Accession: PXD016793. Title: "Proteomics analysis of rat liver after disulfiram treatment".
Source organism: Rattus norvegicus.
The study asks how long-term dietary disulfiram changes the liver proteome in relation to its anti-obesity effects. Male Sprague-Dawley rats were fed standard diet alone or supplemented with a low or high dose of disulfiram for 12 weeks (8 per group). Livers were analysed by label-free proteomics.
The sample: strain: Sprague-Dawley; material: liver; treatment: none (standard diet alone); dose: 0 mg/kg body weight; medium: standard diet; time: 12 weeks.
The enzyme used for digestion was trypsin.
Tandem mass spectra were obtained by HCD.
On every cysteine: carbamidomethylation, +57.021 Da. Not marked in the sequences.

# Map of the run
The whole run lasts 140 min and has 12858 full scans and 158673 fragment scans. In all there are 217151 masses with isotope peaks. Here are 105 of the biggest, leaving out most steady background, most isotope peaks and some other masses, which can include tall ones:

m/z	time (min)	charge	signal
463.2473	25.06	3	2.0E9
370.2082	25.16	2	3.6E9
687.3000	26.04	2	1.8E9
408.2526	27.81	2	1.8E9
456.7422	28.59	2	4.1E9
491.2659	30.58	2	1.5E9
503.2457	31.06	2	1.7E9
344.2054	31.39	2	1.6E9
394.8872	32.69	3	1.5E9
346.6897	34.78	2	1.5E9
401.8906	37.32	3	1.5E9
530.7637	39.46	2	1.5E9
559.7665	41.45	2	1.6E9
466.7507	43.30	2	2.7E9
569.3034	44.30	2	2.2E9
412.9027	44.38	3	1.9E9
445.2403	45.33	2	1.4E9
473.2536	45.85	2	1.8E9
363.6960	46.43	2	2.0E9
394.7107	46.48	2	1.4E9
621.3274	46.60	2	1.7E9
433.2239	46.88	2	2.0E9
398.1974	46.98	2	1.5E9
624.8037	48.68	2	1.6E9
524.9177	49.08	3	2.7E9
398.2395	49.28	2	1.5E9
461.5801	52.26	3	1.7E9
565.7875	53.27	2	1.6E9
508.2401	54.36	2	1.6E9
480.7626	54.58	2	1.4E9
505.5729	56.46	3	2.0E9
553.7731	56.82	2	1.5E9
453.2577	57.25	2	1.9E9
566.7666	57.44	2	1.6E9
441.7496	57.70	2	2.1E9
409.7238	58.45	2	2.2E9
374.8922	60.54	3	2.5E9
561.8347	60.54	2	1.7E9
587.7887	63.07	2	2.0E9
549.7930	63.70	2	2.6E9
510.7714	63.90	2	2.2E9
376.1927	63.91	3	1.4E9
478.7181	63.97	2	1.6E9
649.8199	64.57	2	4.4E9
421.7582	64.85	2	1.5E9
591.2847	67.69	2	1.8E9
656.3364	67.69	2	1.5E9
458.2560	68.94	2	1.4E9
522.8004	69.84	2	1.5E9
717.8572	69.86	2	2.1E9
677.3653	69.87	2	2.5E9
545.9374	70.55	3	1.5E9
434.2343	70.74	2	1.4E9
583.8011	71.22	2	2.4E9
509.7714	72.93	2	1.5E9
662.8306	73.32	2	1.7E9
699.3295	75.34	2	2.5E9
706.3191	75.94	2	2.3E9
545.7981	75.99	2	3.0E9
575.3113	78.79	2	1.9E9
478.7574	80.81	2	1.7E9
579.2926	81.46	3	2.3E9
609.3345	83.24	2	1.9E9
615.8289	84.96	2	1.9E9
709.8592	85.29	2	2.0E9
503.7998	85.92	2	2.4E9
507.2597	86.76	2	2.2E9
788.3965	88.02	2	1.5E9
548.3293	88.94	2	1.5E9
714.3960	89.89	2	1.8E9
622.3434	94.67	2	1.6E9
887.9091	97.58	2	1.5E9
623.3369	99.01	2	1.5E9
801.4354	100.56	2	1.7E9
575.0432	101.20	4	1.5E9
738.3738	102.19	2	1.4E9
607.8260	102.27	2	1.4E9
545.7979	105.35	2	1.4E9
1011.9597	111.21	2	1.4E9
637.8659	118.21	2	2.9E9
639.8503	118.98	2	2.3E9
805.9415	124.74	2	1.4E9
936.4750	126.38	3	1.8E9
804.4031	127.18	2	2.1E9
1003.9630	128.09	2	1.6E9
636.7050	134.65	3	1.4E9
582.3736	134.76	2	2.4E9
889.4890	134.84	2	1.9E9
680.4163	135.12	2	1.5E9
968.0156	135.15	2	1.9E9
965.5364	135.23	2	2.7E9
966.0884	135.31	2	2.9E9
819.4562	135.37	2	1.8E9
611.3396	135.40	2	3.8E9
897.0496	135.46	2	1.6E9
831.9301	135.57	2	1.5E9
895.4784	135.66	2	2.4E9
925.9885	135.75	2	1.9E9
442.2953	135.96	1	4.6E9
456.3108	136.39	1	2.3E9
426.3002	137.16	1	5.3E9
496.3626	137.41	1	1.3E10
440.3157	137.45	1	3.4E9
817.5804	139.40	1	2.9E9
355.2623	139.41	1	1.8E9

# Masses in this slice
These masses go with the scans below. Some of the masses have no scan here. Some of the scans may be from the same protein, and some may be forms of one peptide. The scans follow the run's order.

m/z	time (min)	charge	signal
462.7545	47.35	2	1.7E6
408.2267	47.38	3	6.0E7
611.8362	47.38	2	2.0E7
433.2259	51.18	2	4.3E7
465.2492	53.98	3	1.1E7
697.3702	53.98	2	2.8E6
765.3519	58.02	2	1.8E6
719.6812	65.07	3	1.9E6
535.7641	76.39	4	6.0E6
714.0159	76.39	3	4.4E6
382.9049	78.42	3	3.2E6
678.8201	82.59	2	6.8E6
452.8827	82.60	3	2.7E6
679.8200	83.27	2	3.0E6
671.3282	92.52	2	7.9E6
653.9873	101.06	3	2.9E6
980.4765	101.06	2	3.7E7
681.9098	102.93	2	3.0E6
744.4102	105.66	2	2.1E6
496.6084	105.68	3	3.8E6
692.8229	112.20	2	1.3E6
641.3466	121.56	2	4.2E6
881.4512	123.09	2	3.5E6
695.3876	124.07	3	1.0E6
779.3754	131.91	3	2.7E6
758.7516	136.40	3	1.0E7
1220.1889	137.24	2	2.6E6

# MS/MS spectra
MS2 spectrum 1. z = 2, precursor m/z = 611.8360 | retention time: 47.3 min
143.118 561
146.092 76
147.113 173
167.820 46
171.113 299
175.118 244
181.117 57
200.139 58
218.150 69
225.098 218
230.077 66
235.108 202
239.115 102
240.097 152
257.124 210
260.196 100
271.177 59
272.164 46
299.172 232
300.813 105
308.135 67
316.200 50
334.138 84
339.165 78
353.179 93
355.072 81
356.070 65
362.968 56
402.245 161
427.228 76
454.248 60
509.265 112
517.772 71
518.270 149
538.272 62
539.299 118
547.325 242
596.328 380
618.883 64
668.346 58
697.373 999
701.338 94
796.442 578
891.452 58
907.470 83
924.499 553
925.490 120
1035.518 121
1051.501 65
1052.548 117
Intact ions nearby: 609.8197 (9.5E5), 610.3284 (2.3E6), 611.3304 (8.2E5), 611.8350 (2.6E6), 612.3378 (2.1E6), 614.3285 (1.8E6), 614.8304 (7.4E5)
Plausible peptides: {"GLQQVTGHGGLR": 0.99}
From: NADH dehydrogenase [ubiquinone] 1 alpha subcomplex subunit 12 (Ndufa12, F1LXA0)
Fragment assignments:
  175.12 y1
  402.25 y4
  539.30 y5
  596.33 y6
  697.37 y7
  796.44 y8
  924.50 y9
  1052.55 y10
  171.11 b2
  299.17 b3
  427.23 b4
  907.47 y9-NH3
  1035.52 y10-NH3
  517.77 y10-H2O²⁺
  518.27 y10-NH3²⁺
  509.27 b5-NH3
  143.12 a2
  271.18 a3
  257.12 internal QQ

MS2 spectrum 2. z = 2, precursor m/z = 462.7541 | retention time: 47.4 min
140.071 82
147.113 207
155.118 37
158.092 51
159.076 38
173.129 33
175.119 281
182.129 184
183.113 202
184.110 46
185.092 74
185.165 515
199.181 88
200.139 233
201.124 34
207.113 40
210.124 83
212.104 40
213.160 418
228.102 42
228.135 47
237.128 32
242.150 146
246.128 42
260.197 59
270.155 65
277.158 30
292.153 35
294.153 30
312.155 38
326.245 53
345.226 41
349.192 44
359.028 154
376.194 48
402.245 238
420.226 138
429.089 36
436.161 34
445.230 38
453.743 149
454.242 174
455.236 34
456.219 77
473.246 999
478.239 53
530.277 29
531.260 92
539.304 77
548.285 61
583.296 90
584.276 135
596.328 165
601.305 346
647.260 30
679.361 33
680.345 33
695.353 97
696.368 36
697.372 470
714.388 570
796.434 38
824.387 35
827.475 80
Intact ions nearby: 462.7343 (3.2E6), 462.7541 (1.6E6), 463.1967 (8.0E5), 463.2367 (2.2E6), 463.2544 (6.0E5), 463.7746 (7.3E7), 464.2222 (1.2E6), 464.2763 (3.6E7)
Relative to scan 1, this peptide measures about 298.16 Da lighter. The two peak together, so the shorter may have broken off the longer in the ion source. Recurring here: that scan's y1, y4, y5, y6, y7 and y8.
Plausible peptides: {"QVTGHGGLR": 0.99}
From: NADH dehydrogenase [ubiquinone] 1 alpha subcomplex subunit 12 (Ndufa12, F1LXA0)
Fragment assignments:
  175.12 y1
  345.23 y3
  402.25 y4
  539.30 y5
  270.16 y5²⁺
  596.33 y6
  697.37 y7
  349.19 y7²⁺
  796.43 y8
  228.14 b2
  158.09 y1-NH3
  679.36 y7-H2O
  680.35 y7-NH3
  210.12 b2-H2O
  312.16 b3-NH3
  200.14 a2
  453.74 p-H2O²⁺
  454.24 p-NH3²⁺

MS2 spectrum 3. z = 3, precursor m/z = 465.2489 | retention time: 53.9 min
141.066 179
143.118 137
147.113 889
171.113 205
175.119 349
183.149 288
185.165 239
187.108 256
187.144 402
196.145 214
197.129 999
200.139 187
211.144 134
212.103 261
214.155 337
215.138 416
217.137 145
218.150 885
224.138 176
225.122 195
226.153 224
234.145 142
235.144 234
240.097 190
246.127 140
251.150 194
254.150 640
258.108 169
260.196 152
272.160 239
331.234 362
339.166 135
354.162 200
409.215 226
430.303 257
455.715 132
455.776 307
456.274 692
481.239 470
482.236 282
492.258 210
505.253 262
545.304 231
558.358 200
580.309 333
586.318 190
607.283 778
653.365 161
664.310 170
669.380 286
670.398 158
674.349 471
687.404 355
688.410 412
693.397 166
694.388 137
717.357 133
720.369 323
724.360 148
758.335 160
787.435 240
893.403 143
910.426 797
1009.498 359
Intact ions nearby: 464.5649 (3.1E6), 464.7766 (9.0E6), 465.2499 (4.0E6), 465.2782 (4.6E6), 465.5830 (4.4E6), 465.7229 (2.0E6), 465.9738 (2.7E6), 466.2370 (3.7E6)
Plausible peptides: {"LGTLVGEDKYGNK": 0.99}
From: NADH dehydrogenase [ubiquinone] 1 alpha subcomplex subunit 12 (Ndufa12, F1LXA0)
Fragment assignments:
  147.11 y1
  481.24 y4
  724.36 y6
  910.43 y8
  455.72 y8²⁺
  1009.50 y9
  505.25 y9²⁺
  171.11 b2
  272.16 b3
  893.40 y8-NH3
  254.15 b3-H2O
  143.12 a2

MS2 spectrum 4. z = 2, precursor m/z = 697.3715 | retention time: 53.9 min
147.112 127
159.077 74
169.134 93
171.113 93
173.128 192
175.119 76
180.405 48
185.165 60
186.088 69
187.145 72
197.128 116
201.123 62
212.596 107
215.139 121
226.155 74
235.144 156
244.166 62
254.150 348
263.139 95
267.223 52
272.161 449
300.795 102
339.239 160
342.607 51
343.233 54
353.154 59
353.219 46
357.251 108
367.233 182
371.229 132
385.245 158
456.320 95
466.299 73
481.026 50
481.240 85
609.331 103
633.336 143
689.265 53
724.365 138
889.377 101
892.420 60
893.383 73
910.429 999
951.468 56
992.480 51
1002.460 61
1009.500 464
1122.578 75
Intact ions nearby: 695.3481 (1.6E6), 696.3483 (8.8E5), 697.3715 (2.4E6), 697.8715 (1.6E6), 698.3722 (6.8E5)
Same neutral mass as scan 3, in a different charge state and at about the same time. The peaks in common include that scan's b2, b3, y1, y4, y6, y8 and y9.
Plausible peptides: {"LGTLVGEDKYGNK": 0.99}
From: NADH dehydrogenase [ubiquinone] 1 alpha subcomplex subunit 12 (Ndufa12, F1LXA0)
Fragment assignments:
  147.11 y1
  481.24 y4
  609.33 y5
  724.37 y6
  910.43 y8
  1009.50 y9
  1122.58 y10
  171.11 b2
  272.16 b3
  385.25 b4
  892.42 y8-H2O
  992.48 y9-NH3
  254.15 b3-H2O
  367.23 b4-H2O
  466.30 b5-H2O
  244.17 a3
  357.25 a4
  159.08 internal GT
  187.15 internal TL-CO
  197.13 internal TL-H2O
  215.14 internal TL
  371.23 internal GTLV

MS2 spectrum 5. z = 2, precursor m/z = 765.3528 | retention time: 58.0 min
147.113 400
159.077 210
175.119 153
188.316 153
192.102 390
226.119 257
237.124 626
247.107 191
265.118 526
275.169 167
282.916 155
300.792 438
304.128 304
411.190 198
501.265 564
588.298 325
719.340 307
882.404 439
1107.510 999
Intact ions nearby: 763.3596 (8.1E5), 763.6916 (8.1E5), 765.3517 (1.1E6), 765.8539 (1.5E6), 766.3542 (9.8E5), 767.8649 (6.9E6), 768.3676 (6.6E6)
Plausible peptides: {"YTGTPQYMSPEQK": 0.99}
From: Interferon-induced, double-stranded RNA-activated protein kinase (Eif2ak2, Q63184)
Fragment assignments:
  147.11 y1
  275.17 y2
  501.27 y4
  588.30 y5
  719.34 y6
  882.40 y7
  1107.51 y9
  265.12 b2
  247.11 b2-H2O
  304.13 b3-H2O
  237.12 a2
  159.08 internal TG
  226.12 internal PQ

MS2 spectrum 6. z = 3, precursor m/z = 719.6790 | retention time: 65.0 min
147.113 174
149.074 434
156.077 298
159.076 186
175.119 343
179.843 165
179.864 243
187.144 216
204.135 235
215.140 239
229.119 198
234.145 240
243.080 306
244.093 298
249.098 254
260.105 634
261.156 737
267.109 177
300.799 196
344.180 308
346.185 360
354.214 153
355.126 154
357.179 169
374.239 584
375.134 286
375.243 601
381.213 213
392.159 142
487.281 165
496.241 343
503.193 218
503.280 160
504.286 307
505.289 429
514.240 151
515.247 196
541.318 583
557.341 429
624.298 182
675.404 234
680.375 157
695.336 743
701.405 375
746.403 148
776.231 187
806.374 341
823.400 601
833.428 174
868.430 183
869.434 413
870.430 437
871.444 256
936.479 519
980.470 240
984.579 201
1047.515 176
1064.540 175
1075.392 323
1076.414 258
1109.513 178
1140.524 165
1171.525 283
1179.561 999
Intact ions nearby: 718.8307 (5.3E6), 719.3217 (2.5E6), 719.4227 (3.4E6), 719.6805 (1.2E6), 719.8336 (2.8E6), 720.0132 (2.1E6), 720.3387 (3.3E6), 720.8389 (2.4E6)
Plausible peptides: {"WLHCM[Oxidation]TDDPPTTKPLTAR picked at isotope +1": 0.50, "W[Oxidation]LHCMTDDPPTTKPLTAR picked at isotope +1": 0.05}
The peaks do not settle the modification site.
From: NADH dehydrogenase [ubiquinone] 1 alpha subcomplex subunit 12 (Ndufa12, F1LXA0), if the peptide is right
Fragment assignments for the first candidate:
  175.12 y1
  557.34 y5
  984.58 y9
  541.32 y10²⁺
  1075.39 b8

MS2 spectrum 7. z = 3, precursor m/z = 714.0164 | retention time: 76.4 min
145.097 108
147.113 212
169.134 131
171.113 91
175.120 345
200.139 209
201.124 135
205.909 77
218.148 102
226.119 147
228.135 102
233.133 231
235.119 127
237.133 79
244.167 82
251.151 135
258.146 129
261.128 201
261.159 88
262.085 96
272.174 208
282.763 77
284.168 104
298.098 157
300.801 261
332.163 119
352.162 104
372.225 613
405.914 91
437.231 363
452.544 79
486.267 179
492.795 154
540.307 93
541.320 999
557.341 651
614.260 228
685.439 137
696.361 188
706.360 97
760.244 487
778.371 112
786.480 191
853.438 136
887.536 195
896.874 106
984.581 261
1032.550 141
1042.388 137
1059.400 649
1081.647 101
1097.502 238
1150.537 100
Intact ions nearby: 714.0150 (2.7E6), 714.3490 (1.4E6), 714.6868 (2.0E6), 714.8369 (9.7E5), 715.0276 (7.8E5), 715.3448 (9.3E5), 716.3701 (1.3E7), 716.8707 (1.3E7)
Plausible peptides: {"WLHCMTDDPPTTKPLTAR": 0.90}
From: NADH dehydrogenase [ubiquinone] 1 alpha subcomplex subunit 12 (Ndufa12, F1LXA0)
Fragment assignments:
  175.12 y1
  557.34 y5
  685.44 y6
  786.48 y7
  887.54 y8
  984.58 y9
  492.80 y9²⁺
  1081.65 y10
  541.32 y10²⁺
  437.23 b3
  1059.40 b8
  540.31 y5-NH3
  272.17 a2
  251.15 internal LH
  298.10 internal HC

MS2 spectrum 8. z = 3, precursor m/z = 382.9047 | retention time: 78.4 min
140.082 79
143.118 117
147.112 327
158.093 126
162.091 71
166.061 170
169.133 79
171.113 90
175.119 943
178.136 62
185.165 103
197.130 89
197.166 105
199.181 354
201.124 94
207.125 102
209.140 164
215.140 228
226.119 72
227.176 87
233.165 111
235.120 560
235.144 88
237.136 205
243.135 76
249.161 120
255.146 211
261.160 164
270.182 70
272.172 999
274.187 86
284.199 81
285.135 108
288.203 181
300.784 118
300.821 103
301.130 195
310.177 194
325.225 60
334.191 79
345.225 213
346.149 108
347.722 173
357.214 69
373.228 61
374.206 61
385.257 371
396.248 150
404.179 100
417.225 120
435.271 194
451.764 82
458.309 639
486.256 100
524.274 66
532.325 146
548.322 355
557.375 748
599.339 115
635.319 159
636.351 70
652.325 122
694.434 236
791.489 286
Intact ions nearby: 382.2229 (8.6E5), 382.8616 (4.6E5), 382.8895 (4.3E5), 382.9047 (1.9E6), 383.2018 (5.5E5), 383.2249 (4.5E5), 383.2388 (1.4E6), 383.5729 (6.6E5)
Plausible peptides: {"ILEPHVIAVR": 0.99}
From: Vacuolar protein sorting 13 homolog A (Vps13a, A0A8I6A4A2)
Fragment assignments:
  175.12 y1
  274.19 y2
  345.23 y3
  458.31 y4
  557.38 y5
  694.43 y6
  347.72 y6²⁺
  791.49 y7
  396.25 y7²⁺
  227.18 b2
  158.09 y1-NH3
  451.76 y8-H2O²⁺
  199.18 a2
  284.20 internal VIA

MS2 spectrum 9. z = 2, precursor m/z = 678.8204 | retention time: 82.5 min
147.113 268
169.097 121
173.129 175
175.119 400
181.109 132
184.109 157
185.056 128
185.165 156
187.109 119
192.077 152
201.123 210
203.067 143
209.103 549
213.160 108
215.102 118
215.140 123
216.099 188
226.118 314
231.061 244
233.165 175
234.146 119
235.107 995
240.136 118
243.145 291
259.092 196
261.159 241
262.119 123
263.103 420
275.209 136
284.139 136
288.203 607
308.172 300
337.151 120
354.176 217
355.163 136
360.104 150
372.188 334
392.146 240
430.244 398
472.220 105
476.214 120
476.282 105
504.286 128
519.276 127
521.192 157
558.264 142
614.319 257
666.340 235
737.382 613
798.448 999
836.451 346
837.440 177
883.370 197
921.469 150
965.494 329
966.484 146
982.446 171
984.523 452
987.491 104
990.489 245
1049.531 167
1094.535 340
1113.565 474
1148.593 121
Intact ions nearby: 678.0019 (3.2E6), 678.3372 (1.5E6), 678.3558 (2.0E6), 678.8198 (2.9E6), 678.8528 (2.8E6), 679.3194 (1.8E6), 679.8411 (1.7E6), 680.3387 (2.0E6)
Plausible peptides: {"DFEDIFMNGLR": 0.90}
From: Interferon-induced, double-stranded RNA-activated protein kinase (Eif2ak2, Q63184)
Fragment assignments:
  175.12 y1
  288.20 y2
  737.38 y6
  965.49 y8
  1094.54 y9
  263.10 b2
  392.15 b3
  235.11 a2

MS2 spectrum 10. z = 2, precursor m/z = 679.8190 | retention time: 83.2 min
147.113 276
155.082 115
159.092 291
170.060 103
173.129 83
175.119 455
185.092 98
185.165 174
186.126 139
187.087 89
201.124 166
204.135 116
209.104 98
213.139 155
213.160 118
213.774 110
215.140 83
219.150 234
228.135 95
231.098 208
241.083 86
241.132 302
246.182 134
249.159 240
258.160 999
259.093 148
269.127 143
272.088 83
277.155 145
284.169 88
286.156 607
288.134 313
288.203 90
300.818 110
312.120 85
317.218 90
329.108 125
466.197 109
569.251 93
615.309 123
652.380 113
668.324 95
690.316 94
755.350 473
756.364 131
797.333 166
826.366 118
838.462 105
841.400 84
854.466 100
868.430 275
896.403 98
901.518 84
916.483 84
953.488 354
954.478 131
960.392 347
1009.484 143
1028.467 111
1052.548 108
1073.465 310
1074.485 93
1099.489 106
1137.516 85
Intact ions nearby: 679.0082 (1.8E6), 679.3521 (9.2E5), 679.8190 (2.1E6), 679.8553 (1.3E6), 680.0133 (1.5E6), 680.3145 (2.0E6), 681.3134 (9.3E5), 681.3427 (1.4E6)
Plausible peptides: {"WVIYTTEM[Oxidation]N[Deamidated]GK": 0.98}
From: NADH dehydrogenase [ubiquinone] 1 alpha subcomplex subunit 12 (Ndufa12, F1LXA0)
Fragment assignments:
  147.11 y1
  204.14 y2
  466.20 y4
  797.33 y7
  960.39 y8
  1073.47 y9
  286.16 b2
  896.40 y8-CH4SO
  1009.48 y9-CH4SO
  258.16 a2
  159.09 immonium W

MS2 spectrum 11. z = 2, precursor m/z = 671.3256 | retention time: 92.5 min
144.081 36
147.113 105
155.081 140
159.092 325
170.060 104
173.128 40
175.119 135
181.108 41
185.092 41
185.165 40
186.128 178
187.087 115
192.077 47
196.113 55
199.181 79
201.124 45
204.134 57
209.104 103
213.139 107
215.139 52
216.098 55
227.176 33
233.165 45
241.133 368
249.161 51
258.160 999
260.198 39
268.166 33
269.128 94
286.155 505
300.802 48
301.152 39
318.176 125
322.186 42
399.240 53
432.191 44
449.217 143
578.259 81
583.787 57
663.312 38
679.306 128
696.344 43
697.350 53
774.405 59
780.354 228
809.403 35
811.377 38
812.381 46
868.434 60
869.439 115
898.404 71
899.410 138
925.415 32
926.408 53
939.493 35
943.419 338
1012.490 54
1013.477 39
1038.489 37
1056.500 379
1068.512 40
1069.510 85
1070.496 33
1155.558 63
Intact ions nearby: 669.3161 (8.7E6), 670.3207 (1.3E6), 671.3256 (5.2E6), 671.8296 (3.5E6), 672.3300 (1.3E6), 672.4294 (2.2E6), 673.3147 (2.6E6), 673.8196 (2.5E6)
Relative to scan 10, this peptide measures about 16.99 Da lighter. The peaks in common include that scan's b2, y1 and y2. Moved by the same mass: scan 10's y4 to 449.22, y7 to 780.35, y8 to 943.42, y9 to 1056.50.
Plausible peptides: {"WVIYTTEMNGK": 0.90}
From: NADH dehydrogenase [ubiquinone] 1 alpha subcomplex subunit 12 (Ndufa12, F1LXA0)
Fragment assignments:
  147.11 y1
  204.13 y2
  318.18 y3
  449.22 y4
  578.26 y5
  679.31 y6
  780.35 y7
  943.42 y8
  1056.50 y9
  286.16 b2
  399.24 b3
  301.15 y3-NH3
  432.19 y4-NH3
  925.42 y8-H2O
  1038.49 y9-H2O
  258.16 a2
  159.09 immonium W

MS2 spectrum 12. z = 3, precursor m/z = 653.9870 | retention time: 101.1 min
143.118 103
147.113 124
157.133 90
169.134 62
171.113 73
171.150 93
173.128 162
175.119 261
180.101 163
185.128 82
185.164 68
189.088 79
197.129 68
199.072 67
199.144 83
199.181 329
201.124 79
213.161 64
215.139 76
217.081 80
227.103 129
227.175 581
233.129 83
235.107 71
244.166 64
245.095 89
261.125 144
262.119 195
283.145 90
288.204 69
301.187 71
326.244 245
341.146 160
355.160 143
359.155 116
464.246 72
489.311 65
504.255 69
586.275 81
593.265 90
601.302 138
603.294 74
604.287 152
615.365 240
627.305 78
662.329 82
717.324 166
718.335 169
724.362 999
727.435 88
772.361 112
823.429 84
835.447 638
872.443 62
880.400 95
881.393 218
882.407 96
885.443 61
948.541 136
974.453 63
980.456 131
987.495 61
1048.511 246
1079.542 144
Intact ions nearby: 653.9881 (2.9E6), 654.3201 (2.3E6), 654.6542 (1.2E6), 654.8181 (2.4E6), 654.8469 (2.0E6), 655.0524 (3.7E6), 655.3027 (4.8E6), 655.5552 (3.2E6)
Plausible peptides: {"FNVSATPEQYVPYSTTR": 0.90}
From: NADH dehydrogenase [ubiquinone] 1 alpha subcomplex subunit 12 (Ndufa12, F1LXA0)
Fragment assignments:
  175.12 y1
  464.25 y4
  627.31 y5
  724.36 y6
  823.43 y7
  262.12 b2
  974.45 b9
  245.10 b2-NH3
  355.16 internal PEQ

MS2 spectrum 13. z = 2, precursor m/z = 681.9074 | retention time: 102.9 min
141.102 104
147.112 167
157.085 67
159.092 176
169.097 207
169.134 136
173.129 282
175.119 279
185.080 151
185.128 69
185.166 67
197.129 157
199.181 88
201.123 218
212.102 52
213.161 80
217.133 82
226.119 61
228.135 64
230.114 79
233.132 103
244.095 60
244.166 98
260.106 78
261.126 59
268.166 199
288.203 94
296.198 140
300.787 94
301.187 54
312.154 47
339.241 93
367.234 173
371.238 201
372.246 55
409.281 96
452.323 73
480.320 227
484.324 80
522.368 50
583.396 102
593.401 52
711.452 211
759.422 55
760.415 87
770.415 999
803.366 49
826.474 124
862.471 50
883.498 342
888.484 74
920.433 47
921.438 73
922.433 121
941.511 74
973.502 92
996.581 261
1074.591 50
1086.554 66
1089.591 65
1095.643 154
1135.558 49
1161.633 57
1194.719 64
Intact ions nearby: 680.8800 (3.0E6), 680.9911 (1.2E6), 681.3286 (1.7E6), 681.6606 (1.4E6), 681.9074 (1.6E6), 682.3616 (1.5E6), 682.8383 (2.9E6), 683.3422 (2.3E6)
Plausible peptides: {"APVVLIPQSPVSR": 0.99}
From: Vacuolar protein sorting 13 homolog A (Vps13a, A0A8I6A4A2)
Fragment assignments:
  175.12 y1
  770.42 y7
  883.50 y8
  996.58 y9
  1095.64 y10
  1194.72 y11
  169.10 b2
  268.17 b3
  367.23 b4
  480.32 b5
  593.40 b6
  141.10 a2
  339.24 a4
  452.32 a5
  296.20 internal PVV
  409.28 internal PVVL
  522.37 internal PVVLI

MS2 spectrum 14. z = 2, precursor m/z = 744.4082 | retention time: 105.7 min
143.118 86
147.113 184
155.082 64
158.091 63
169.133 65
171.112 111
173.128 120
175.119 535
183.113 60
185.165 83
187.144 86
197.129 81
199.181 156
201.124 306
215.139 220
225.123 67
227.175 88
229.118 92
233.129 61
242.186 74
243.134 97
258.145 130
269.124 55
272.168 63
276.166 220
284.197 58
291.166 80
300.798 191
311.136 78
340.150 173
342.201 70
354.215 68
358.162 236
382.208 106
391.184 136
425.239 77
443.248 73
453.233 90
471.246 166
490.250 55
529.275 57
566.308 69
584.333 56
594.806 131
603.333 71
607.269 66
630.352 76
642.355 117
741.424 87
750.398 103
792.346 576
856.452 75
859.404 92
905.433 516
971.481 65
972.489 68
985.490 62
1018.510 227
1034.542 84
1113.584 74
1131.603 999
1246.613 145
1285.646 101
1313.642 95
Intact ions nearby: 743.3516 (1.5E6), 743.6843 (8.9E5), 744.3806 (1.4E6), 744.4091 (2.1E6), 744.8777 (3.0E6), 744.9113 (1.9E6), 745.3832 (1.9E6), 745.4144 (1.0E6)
Plausible peptides: {"DLKPGNIFLVDEK": 0.99}
From: Interferon-induced, double-stranded RNA-activated protein kinase (Eif2ak2, Q63184)
Fragment assignments:
  147.11 y1
  391.18 y3
  490.25 y4
  603.33 y5
  750.40 y6
  1034.54 y9
  1131.60 y10
  566.31 y10²⁺
  630.35 y11²⁺
  229.12 b2
  443.25 b8²⁺
  258.15 y2-H2O
  1113.58 y10-H2O
  201.12 a2
  269.12 internal PGN
  382.21 internal PGNI
  529.28 internal PGNIF
  642.36 internal PGNIFL

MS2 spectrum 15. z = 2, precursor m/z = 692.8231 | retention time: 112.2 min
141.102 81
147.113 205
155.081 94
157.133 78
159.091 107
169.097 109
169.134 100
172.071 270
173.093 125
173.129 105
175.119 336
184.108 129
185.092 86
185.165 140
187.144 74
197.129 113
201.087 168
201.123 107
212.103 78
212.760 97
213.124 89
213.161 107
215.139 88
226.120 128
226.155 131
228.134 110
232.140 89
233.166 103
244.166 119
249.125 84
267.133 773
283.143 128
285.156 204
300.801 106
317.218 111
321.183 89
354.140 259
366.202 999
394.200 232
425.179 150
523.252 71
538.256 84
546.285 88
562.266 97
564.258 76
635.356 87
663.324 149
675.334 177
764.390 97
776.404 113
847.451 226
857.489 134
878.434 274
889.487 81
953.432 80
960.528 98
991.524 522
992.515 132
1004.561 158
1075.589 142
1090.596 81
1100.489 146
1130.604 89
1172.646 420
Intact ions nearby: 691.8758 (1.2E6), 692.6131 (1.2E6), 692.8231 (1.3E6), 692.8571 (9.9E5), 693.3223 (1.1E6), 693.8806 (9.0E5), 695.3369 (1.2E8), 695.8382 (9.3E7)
Plausible peptides: {"NGIFSDDIFDNK": 0.90}
From: Interferon-induced, double-stranded RNA-activated protein kinase (Eif2ak2, Q63184)
Fragment assignments:
  147.11 y1
  523.25 y4
  953.43 y8
  1100.49 y9
  172.07 b2
  285.16 b3

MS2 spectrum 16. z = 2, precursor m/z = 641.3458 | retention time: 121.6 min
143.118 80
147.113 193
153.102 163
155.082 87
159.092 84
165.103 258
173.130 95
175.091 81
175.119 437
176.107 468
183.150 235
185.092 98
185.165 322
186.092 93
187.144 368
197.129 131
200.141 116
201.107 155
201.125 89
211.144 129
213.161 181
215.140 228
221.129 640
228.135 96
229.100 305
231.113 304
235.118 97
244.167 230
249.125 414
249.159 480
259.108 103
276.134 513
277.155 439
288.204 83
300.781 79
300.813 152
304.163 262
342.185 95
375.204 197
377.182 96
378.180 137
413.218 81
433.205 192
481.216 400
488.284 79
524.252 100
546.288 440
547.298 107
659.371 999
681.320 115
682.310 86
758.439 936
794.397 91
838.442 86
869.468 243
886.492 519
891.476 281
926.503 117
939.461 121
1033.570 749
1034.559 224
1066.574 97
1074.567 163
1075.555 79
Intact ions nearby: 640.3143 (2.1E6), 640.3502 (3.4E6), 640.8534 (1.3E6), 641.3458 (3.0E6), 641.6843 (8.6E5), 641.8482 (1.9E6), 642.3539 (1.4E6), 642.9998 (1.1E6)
Plausible peptides: {"FTFQVIIEER": 0.99}
From: Interferon-induced, double-stranded RNA-activated protein kinase (Eif2ak2, Q63184)
Fragment assignments:
  175.12 y1
  304.16 y2
  433.21 y3
  546.29 y4
  659.37 y5
  758.44 y6
  886.49 y7
  1033.57 y8
  249.13 b2
  524.25 b4
  869.47 y7-NH3
  231.11 b2-H2O
  378.18 b3-H2O
  221.13 a2
  185.17 internal VI-CO
  200.14 internal QV-CO
  213.16 internal VI
  228.14 internal QV
  276.13 internal FQ
  375.20 internal FQV
  377.18 internal TFQ
  488.28 internal FQVI

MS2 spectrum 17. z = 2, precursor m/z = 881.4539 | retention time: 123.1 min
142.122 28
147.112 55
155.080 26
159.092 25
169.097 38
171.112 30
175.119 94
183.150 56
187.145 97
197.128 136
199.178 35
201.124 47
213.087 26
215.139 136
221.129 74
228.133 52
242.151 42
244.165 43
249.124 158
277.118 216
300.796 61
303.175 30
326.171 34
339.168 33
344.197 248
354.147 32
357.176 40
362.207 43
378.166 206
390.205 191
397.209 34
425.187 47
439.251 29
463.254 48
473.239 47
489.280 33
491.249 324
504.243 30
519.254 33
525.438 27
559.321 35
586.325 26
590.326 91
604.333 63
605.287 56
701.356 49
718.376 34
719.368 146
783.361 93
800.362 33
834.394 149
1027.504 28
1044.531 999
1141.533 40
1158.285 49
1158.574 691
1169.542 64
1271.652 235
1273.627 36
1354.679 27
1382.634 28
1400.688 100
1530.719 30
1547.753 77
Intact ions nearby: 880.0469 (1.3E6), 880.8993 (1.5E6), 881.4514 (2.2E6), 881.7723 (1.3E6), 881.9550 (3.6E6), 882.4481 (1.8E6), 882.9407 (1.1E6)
Plausible peptides: {"ITFEINPLDETVSQR": 0.99}
From: Vacuolar protein sorting 13 homolog A (Vps13a, A0A8I6A4A2)
Fragment assignments:
  175.12 y1
  303.18 y2
  390.21 y3
  489.28 y4
  590.33 y5
  719.37 y6
  834.39 y7
  1044.53 y9
  1158.57 y10
  1271.65 y11
  1400.69 y12
  215.14 b2
  362.21 b3
  491.25 b4
  604.33 b5
  718.38 b6
  1273.63 b11
  1027.50 y9-NH3
  197.13 b2-H2O
  344.20 b3-H2O
  473.24 b4-H2O
  586.33 b5-H2O
  701.36 b6-NH3
  1354.68 b12-H2O
  187.15 a2
  463.25 a4
  201.12 internal TV
  221.13 internal TF-CO
  228.13 internal IN
  249.12 internal TF
  277.12 internal FE
  326.17 internal PLD
  339.17 internal EIN-H2O
  357.18 internal EIN
  378.17 internal TFE
  504.24 internal FEIN

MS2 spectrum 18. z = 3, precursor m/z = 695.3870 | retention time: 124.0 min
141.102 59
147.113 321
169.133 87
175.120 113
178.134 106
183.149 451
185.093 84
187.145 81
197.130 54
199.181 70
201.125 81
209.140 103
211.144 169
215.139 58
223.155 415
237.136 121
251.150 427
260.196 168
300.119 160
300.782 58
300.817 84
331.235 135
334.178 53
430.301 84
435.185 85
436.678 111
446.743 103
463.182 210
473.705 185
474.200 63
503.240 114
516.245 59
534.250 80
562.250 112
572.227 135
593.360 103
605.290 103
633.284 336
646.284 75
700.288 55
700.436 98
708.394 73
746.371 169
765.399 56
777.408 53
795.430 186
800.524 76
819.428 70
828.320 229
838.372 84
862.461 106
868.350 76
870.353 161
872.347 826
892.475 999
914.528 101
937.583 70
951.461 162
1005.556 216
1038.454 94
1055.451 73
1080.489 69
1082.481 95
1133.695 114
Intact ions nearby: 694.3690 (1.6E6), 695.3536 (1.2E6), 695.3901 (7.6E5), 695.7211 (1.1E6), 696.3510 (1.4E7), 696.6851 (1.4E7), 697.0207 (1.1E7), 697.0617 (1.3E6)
Plausible peptides: {"DTEQHGGLIPVHSLNLLLK": 0.90}
From: Vacuolar protein sorting 13 homolog A (Vps13a, A0A8I6A4A2)
Fragment assignments:
  147.11 y1
  260.20 y2
  187.15 y3²⁺
  800.52 y7
  937.58 y8
  1133.70 y10
  838.37 b8
  951.46 b9
  700.44 y13-NH3²⁺
  516.25 b10-NH3²⁺

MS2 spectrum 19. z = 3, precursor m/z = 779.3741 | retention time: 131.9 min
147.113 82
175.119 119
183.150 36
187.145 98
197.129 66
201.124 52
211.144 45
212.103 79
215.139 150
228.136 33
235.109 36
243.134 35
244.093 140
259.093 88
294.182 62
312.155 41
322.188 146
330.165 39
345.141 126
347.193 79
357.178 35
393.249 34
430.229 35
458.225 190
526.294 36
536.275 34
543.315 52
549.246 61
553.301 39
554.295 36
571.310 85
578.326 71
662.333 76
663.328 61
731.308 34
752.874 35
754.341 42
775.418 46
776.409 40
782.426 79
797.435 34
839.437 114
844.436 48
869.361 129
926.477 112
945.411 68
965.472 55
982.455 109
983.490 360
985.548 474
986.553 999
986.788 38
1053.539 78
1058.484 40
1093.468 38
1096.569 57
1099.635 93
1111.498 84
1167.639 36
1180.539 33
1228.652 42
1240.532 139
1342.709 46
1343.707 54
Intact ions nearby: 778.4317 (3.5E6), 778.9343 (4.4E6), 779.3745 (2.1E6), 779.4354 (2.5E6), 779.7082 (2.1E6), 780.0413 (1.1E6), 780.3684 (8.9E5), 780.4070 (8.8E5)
Plausible peptides: {"FSKDFEDIEEIGSGGFGQVFK": 0.99}
From: Interferon-induced, double-stranded RNA-activated protein kinase (Eif2ak2, Q63184)
Fragment assignments:
  147.11 y1
  294.18 y2
  393.25 y3
  197.13 y3²⁺
  578.33 y5
  782.43 y7
  839.44 y8
  926.48 y9
  983.49 y10
  1096.57 y11
  235.11 b2
  754.34 b6
  869.36 b7
  982.46 b8
  1111.50 b9
  1240.53 b10
  965.47 y10-H2O
  1093.47 b9-H2O
Likely co-fragmented peptide: LTDQLPLIIVCDR, 2+, precursor 778.43. Ions: y1 175.12, b2 215.14, b3 330.17, b4 458.23, y4 549.25, b5 571.31, y5 662.33, y6 775.42, y8 985.55

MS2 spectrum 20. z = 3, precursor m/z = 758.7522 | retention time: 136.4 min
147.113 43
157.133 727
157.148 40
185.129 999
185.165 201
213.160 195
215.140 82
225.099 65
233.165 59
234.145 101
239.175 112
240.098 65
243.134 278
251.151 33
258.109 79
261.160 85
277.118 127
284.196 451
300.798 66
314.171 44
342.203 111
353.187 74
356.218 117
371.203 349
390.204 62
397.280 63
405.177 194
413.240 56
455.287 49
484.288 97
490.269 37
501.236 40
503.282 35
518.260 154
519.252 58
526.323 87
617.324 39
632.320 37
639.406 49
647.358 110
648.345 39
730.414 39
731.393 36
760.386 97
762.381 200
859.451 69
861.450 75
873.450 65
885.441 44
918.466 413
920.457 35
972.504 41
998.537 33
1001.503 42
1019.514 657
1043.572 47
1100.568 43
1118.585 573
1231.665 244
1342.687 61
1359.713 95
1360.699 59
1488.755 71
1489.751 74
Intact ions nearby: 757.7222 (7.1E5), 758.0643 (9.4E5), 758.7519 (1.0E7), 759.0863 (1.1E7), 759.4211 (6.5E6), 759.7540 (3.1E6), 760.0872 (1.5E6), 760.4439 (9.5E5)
Plausible peptides: {"ALVLELFEQIVTGVDYIHSK": 0.99}
From: Interferon-induced, double-stranded RNA-activated protein kinase (Eif2ak2, Q63184)
Fragment assignments:
  147.11 y1
  234.15 y2
  371.20 y3
  484.29 y4
  647.36 y5
  762.38 y6
  861.45 y7
  918.47 y8
  1019.51 y9
  1118.59 y10
  1231.67 y11
  1359.71 y12
  1488.76 y13
  185.13 b2
  284.20 b3
  397.28 b4
  526.32 b5
  639.41 b6
  1043.57 b9
  353.19 y3-H2O
  1001.50 y9-H2O
  1100.57 y10-H2O
  1342.69 y12-NH3
  157.13 a2
  185.17 internal LV-CO
  213.16 internal LV
  215.14 internal LE-CO
  225.10 internal HS
  233.17 internal LF-CO
  240.10 internal EQ-H2O
  243.13 internal LE
  251.15 internal IH
  258.11 internal EQ
  261.16 internal LF
  277.12 internal FE
  342.20 internal VLE
  356.22 internal LEL
  390.20 internal ELF
  405.18 internal FEQ
  455.29 internal LVLE
  503.28 internal LELF
  518.26 internal LFEQ
  1489.75 y13 iso1

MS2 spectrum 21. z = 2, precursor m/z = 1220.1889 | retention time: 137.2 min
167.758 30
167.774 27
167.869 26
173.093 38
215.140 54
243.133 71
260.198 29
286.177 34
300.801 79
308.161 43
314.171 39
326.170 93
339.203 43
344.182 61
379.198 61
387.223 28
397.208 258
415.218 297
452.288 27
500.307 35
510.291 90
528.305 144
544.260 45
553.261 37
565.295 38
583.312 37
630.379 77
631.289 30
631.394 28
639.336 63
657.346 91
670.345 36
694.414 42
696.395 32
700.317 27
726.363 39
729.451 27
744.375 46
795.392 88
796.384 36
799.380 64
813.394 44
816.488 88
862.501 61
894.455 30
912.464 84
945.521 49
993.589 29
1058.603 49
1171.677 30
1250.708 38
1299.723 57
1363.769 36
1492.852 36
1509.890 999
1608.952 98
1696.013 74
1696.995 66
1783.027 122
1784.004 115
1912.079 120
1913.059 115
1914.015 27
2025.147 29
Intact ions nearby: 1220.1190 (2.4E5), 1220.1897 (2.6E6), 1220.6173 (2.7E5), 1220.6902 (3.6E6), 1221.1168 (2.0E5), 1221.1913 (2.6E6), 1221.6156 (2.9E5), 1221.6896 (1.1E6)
Plausible peptides: {"EITAIESSVPIQLLESVLQELK": 0.99}
From: Nuclear pore complex protein Nup155 (Nup155, P37199)
Fragment assignments:
  260.20 y2
  630.38 y5
  729.45 y6
  816.49 y7
  945.52 y8
  1058.60 y9
  1171.68 y10
  1509.89 y13
  1608.95 y14
  1696.01 y15
  1783.03 y16
  1912.08 y17
  2025.15 y18
  243.13 b2
  344.18 b3
  415.22 b4
  528.31 b5
  657.35 b6
  744.38 b7
  1492.85 y13-NH3
  326.17 b3-H2O
  397.21 b4-H2O
  510.29 b5-H2O
  639.34 b6-H2O
  726.36 b7-H2O
  813.39 b8-H2O
  912.46 b9-H2O
  1363.77 b13-H2O
  215.14 a2
  387.22 a4
  500.31 a5
  173.09 internal TA
  286.18 internal ITA
  314.17 internal AIE
  339.20 internal PIQ
  452.29 internal PIQL
  694.41 internal PIQLLE

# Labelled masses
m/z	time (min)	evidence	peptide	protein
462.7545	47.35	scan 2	QVTGHGGLR	Ndufa12
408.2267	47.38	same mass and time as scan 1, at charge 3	GLQQVTGHGGLR	Ndufa12
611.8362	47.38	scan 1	GLQQVTGHGGLR	Ndufa12
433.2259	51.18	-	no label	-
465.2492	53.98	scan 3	LGTLVGEDKYGNK	Ndufa12
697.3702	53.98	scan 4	LGTLVGEDKYGNK	Ndufa12
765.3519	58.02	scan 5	YTGTPQYMSPEQK	Eif2ak2
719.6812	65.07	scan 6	WLHCM[Oxidation]TDDPPTTKPLTAR picked at isotope +1 (uncertain)	Ndufa12, if the peptide is right
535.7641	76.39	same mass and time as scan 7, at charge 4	WLHCMTDDPPTTKPLTAR	Ndufa12
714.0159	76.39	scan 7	WLHCMTDDPPTTKPLTAR	Ndufa12
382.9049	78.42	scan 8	ILEPHVIAVR	Vps13a
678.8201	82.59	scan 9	DFEDIFMNGLR	Eif2ak2
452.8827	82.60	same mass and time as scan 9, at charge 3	DFEDIFMNGLR	Eif2ak2
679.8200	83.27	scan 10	WVIYTTEM[Oxidation]N[Deamidated]GK	Ndufa12
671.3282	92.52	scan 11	WVIYTTEMNGK	Ndufa12
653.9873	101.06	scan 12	FNVSATPEQYVPYSTTR	Ndufa12
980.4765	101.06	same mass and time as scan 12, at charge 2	FNVSATPEQYVPYSTTR	Ndufa12
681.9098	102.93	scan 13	APVVLIPQSPVSR	Vps13a
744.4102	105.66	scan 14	DLKPGNIFLVDEK	Eif2ak2
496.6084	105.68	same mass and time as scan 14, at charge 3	DLKPGNIFLVDEK	Eif2ak2
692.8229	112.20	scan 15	NGIFSDDIFDNK	Eif2ak2
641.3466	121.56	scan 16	FTFQVIIEER	Eif2ak2
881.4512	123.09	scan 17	ITFEINPLDETVSQR	Vps13a
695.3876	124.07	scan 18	DTEQHGGLIPVHSLNLLLK	Vps13a
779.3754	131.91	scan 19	FSKDFEDIEEIGSGGFGQVFK	Eif2ak2
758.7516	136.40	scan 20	ALVLELFEQIVTGVDYIHSK	Eif2ak2
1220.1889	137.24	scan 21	EITAIESSVPIQLLESVLQELK	Nup155

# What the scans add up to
- Scans 1, 2, 3, 4, 7, 10, 11 and 12: 6 peptides of NADH dehydrogenase [ubiquinone] 1 alpha subcomplex subunit 12 (Ndufa12, F1LXA0). These scans cover residues 14-25, 39-51, 65-75, 93-110 and 119-135 of its 149 residues. Scan 6 may belong here too.
- Scans 5, 9, 14, 15, 16, 19 and 20: 7 peptides of Interferon-induced, double-stranded RNA-activated protein kinase (Eif2ak2, Q63184). These scans cover residues 40-49, 197-207, 232-252, 348-367, 373-385, 408-420 and 461-472 of its 513 residues.
- Scans 8, 13, 17 and 18: 4 peptides of Vacuolar protein sorting 13 homolog A (Vps13a, A0A8I6A4A2). These scans cover residues 565-579, 1211-1223, 2607-2616 and 2784-2802 of its 3167 residues.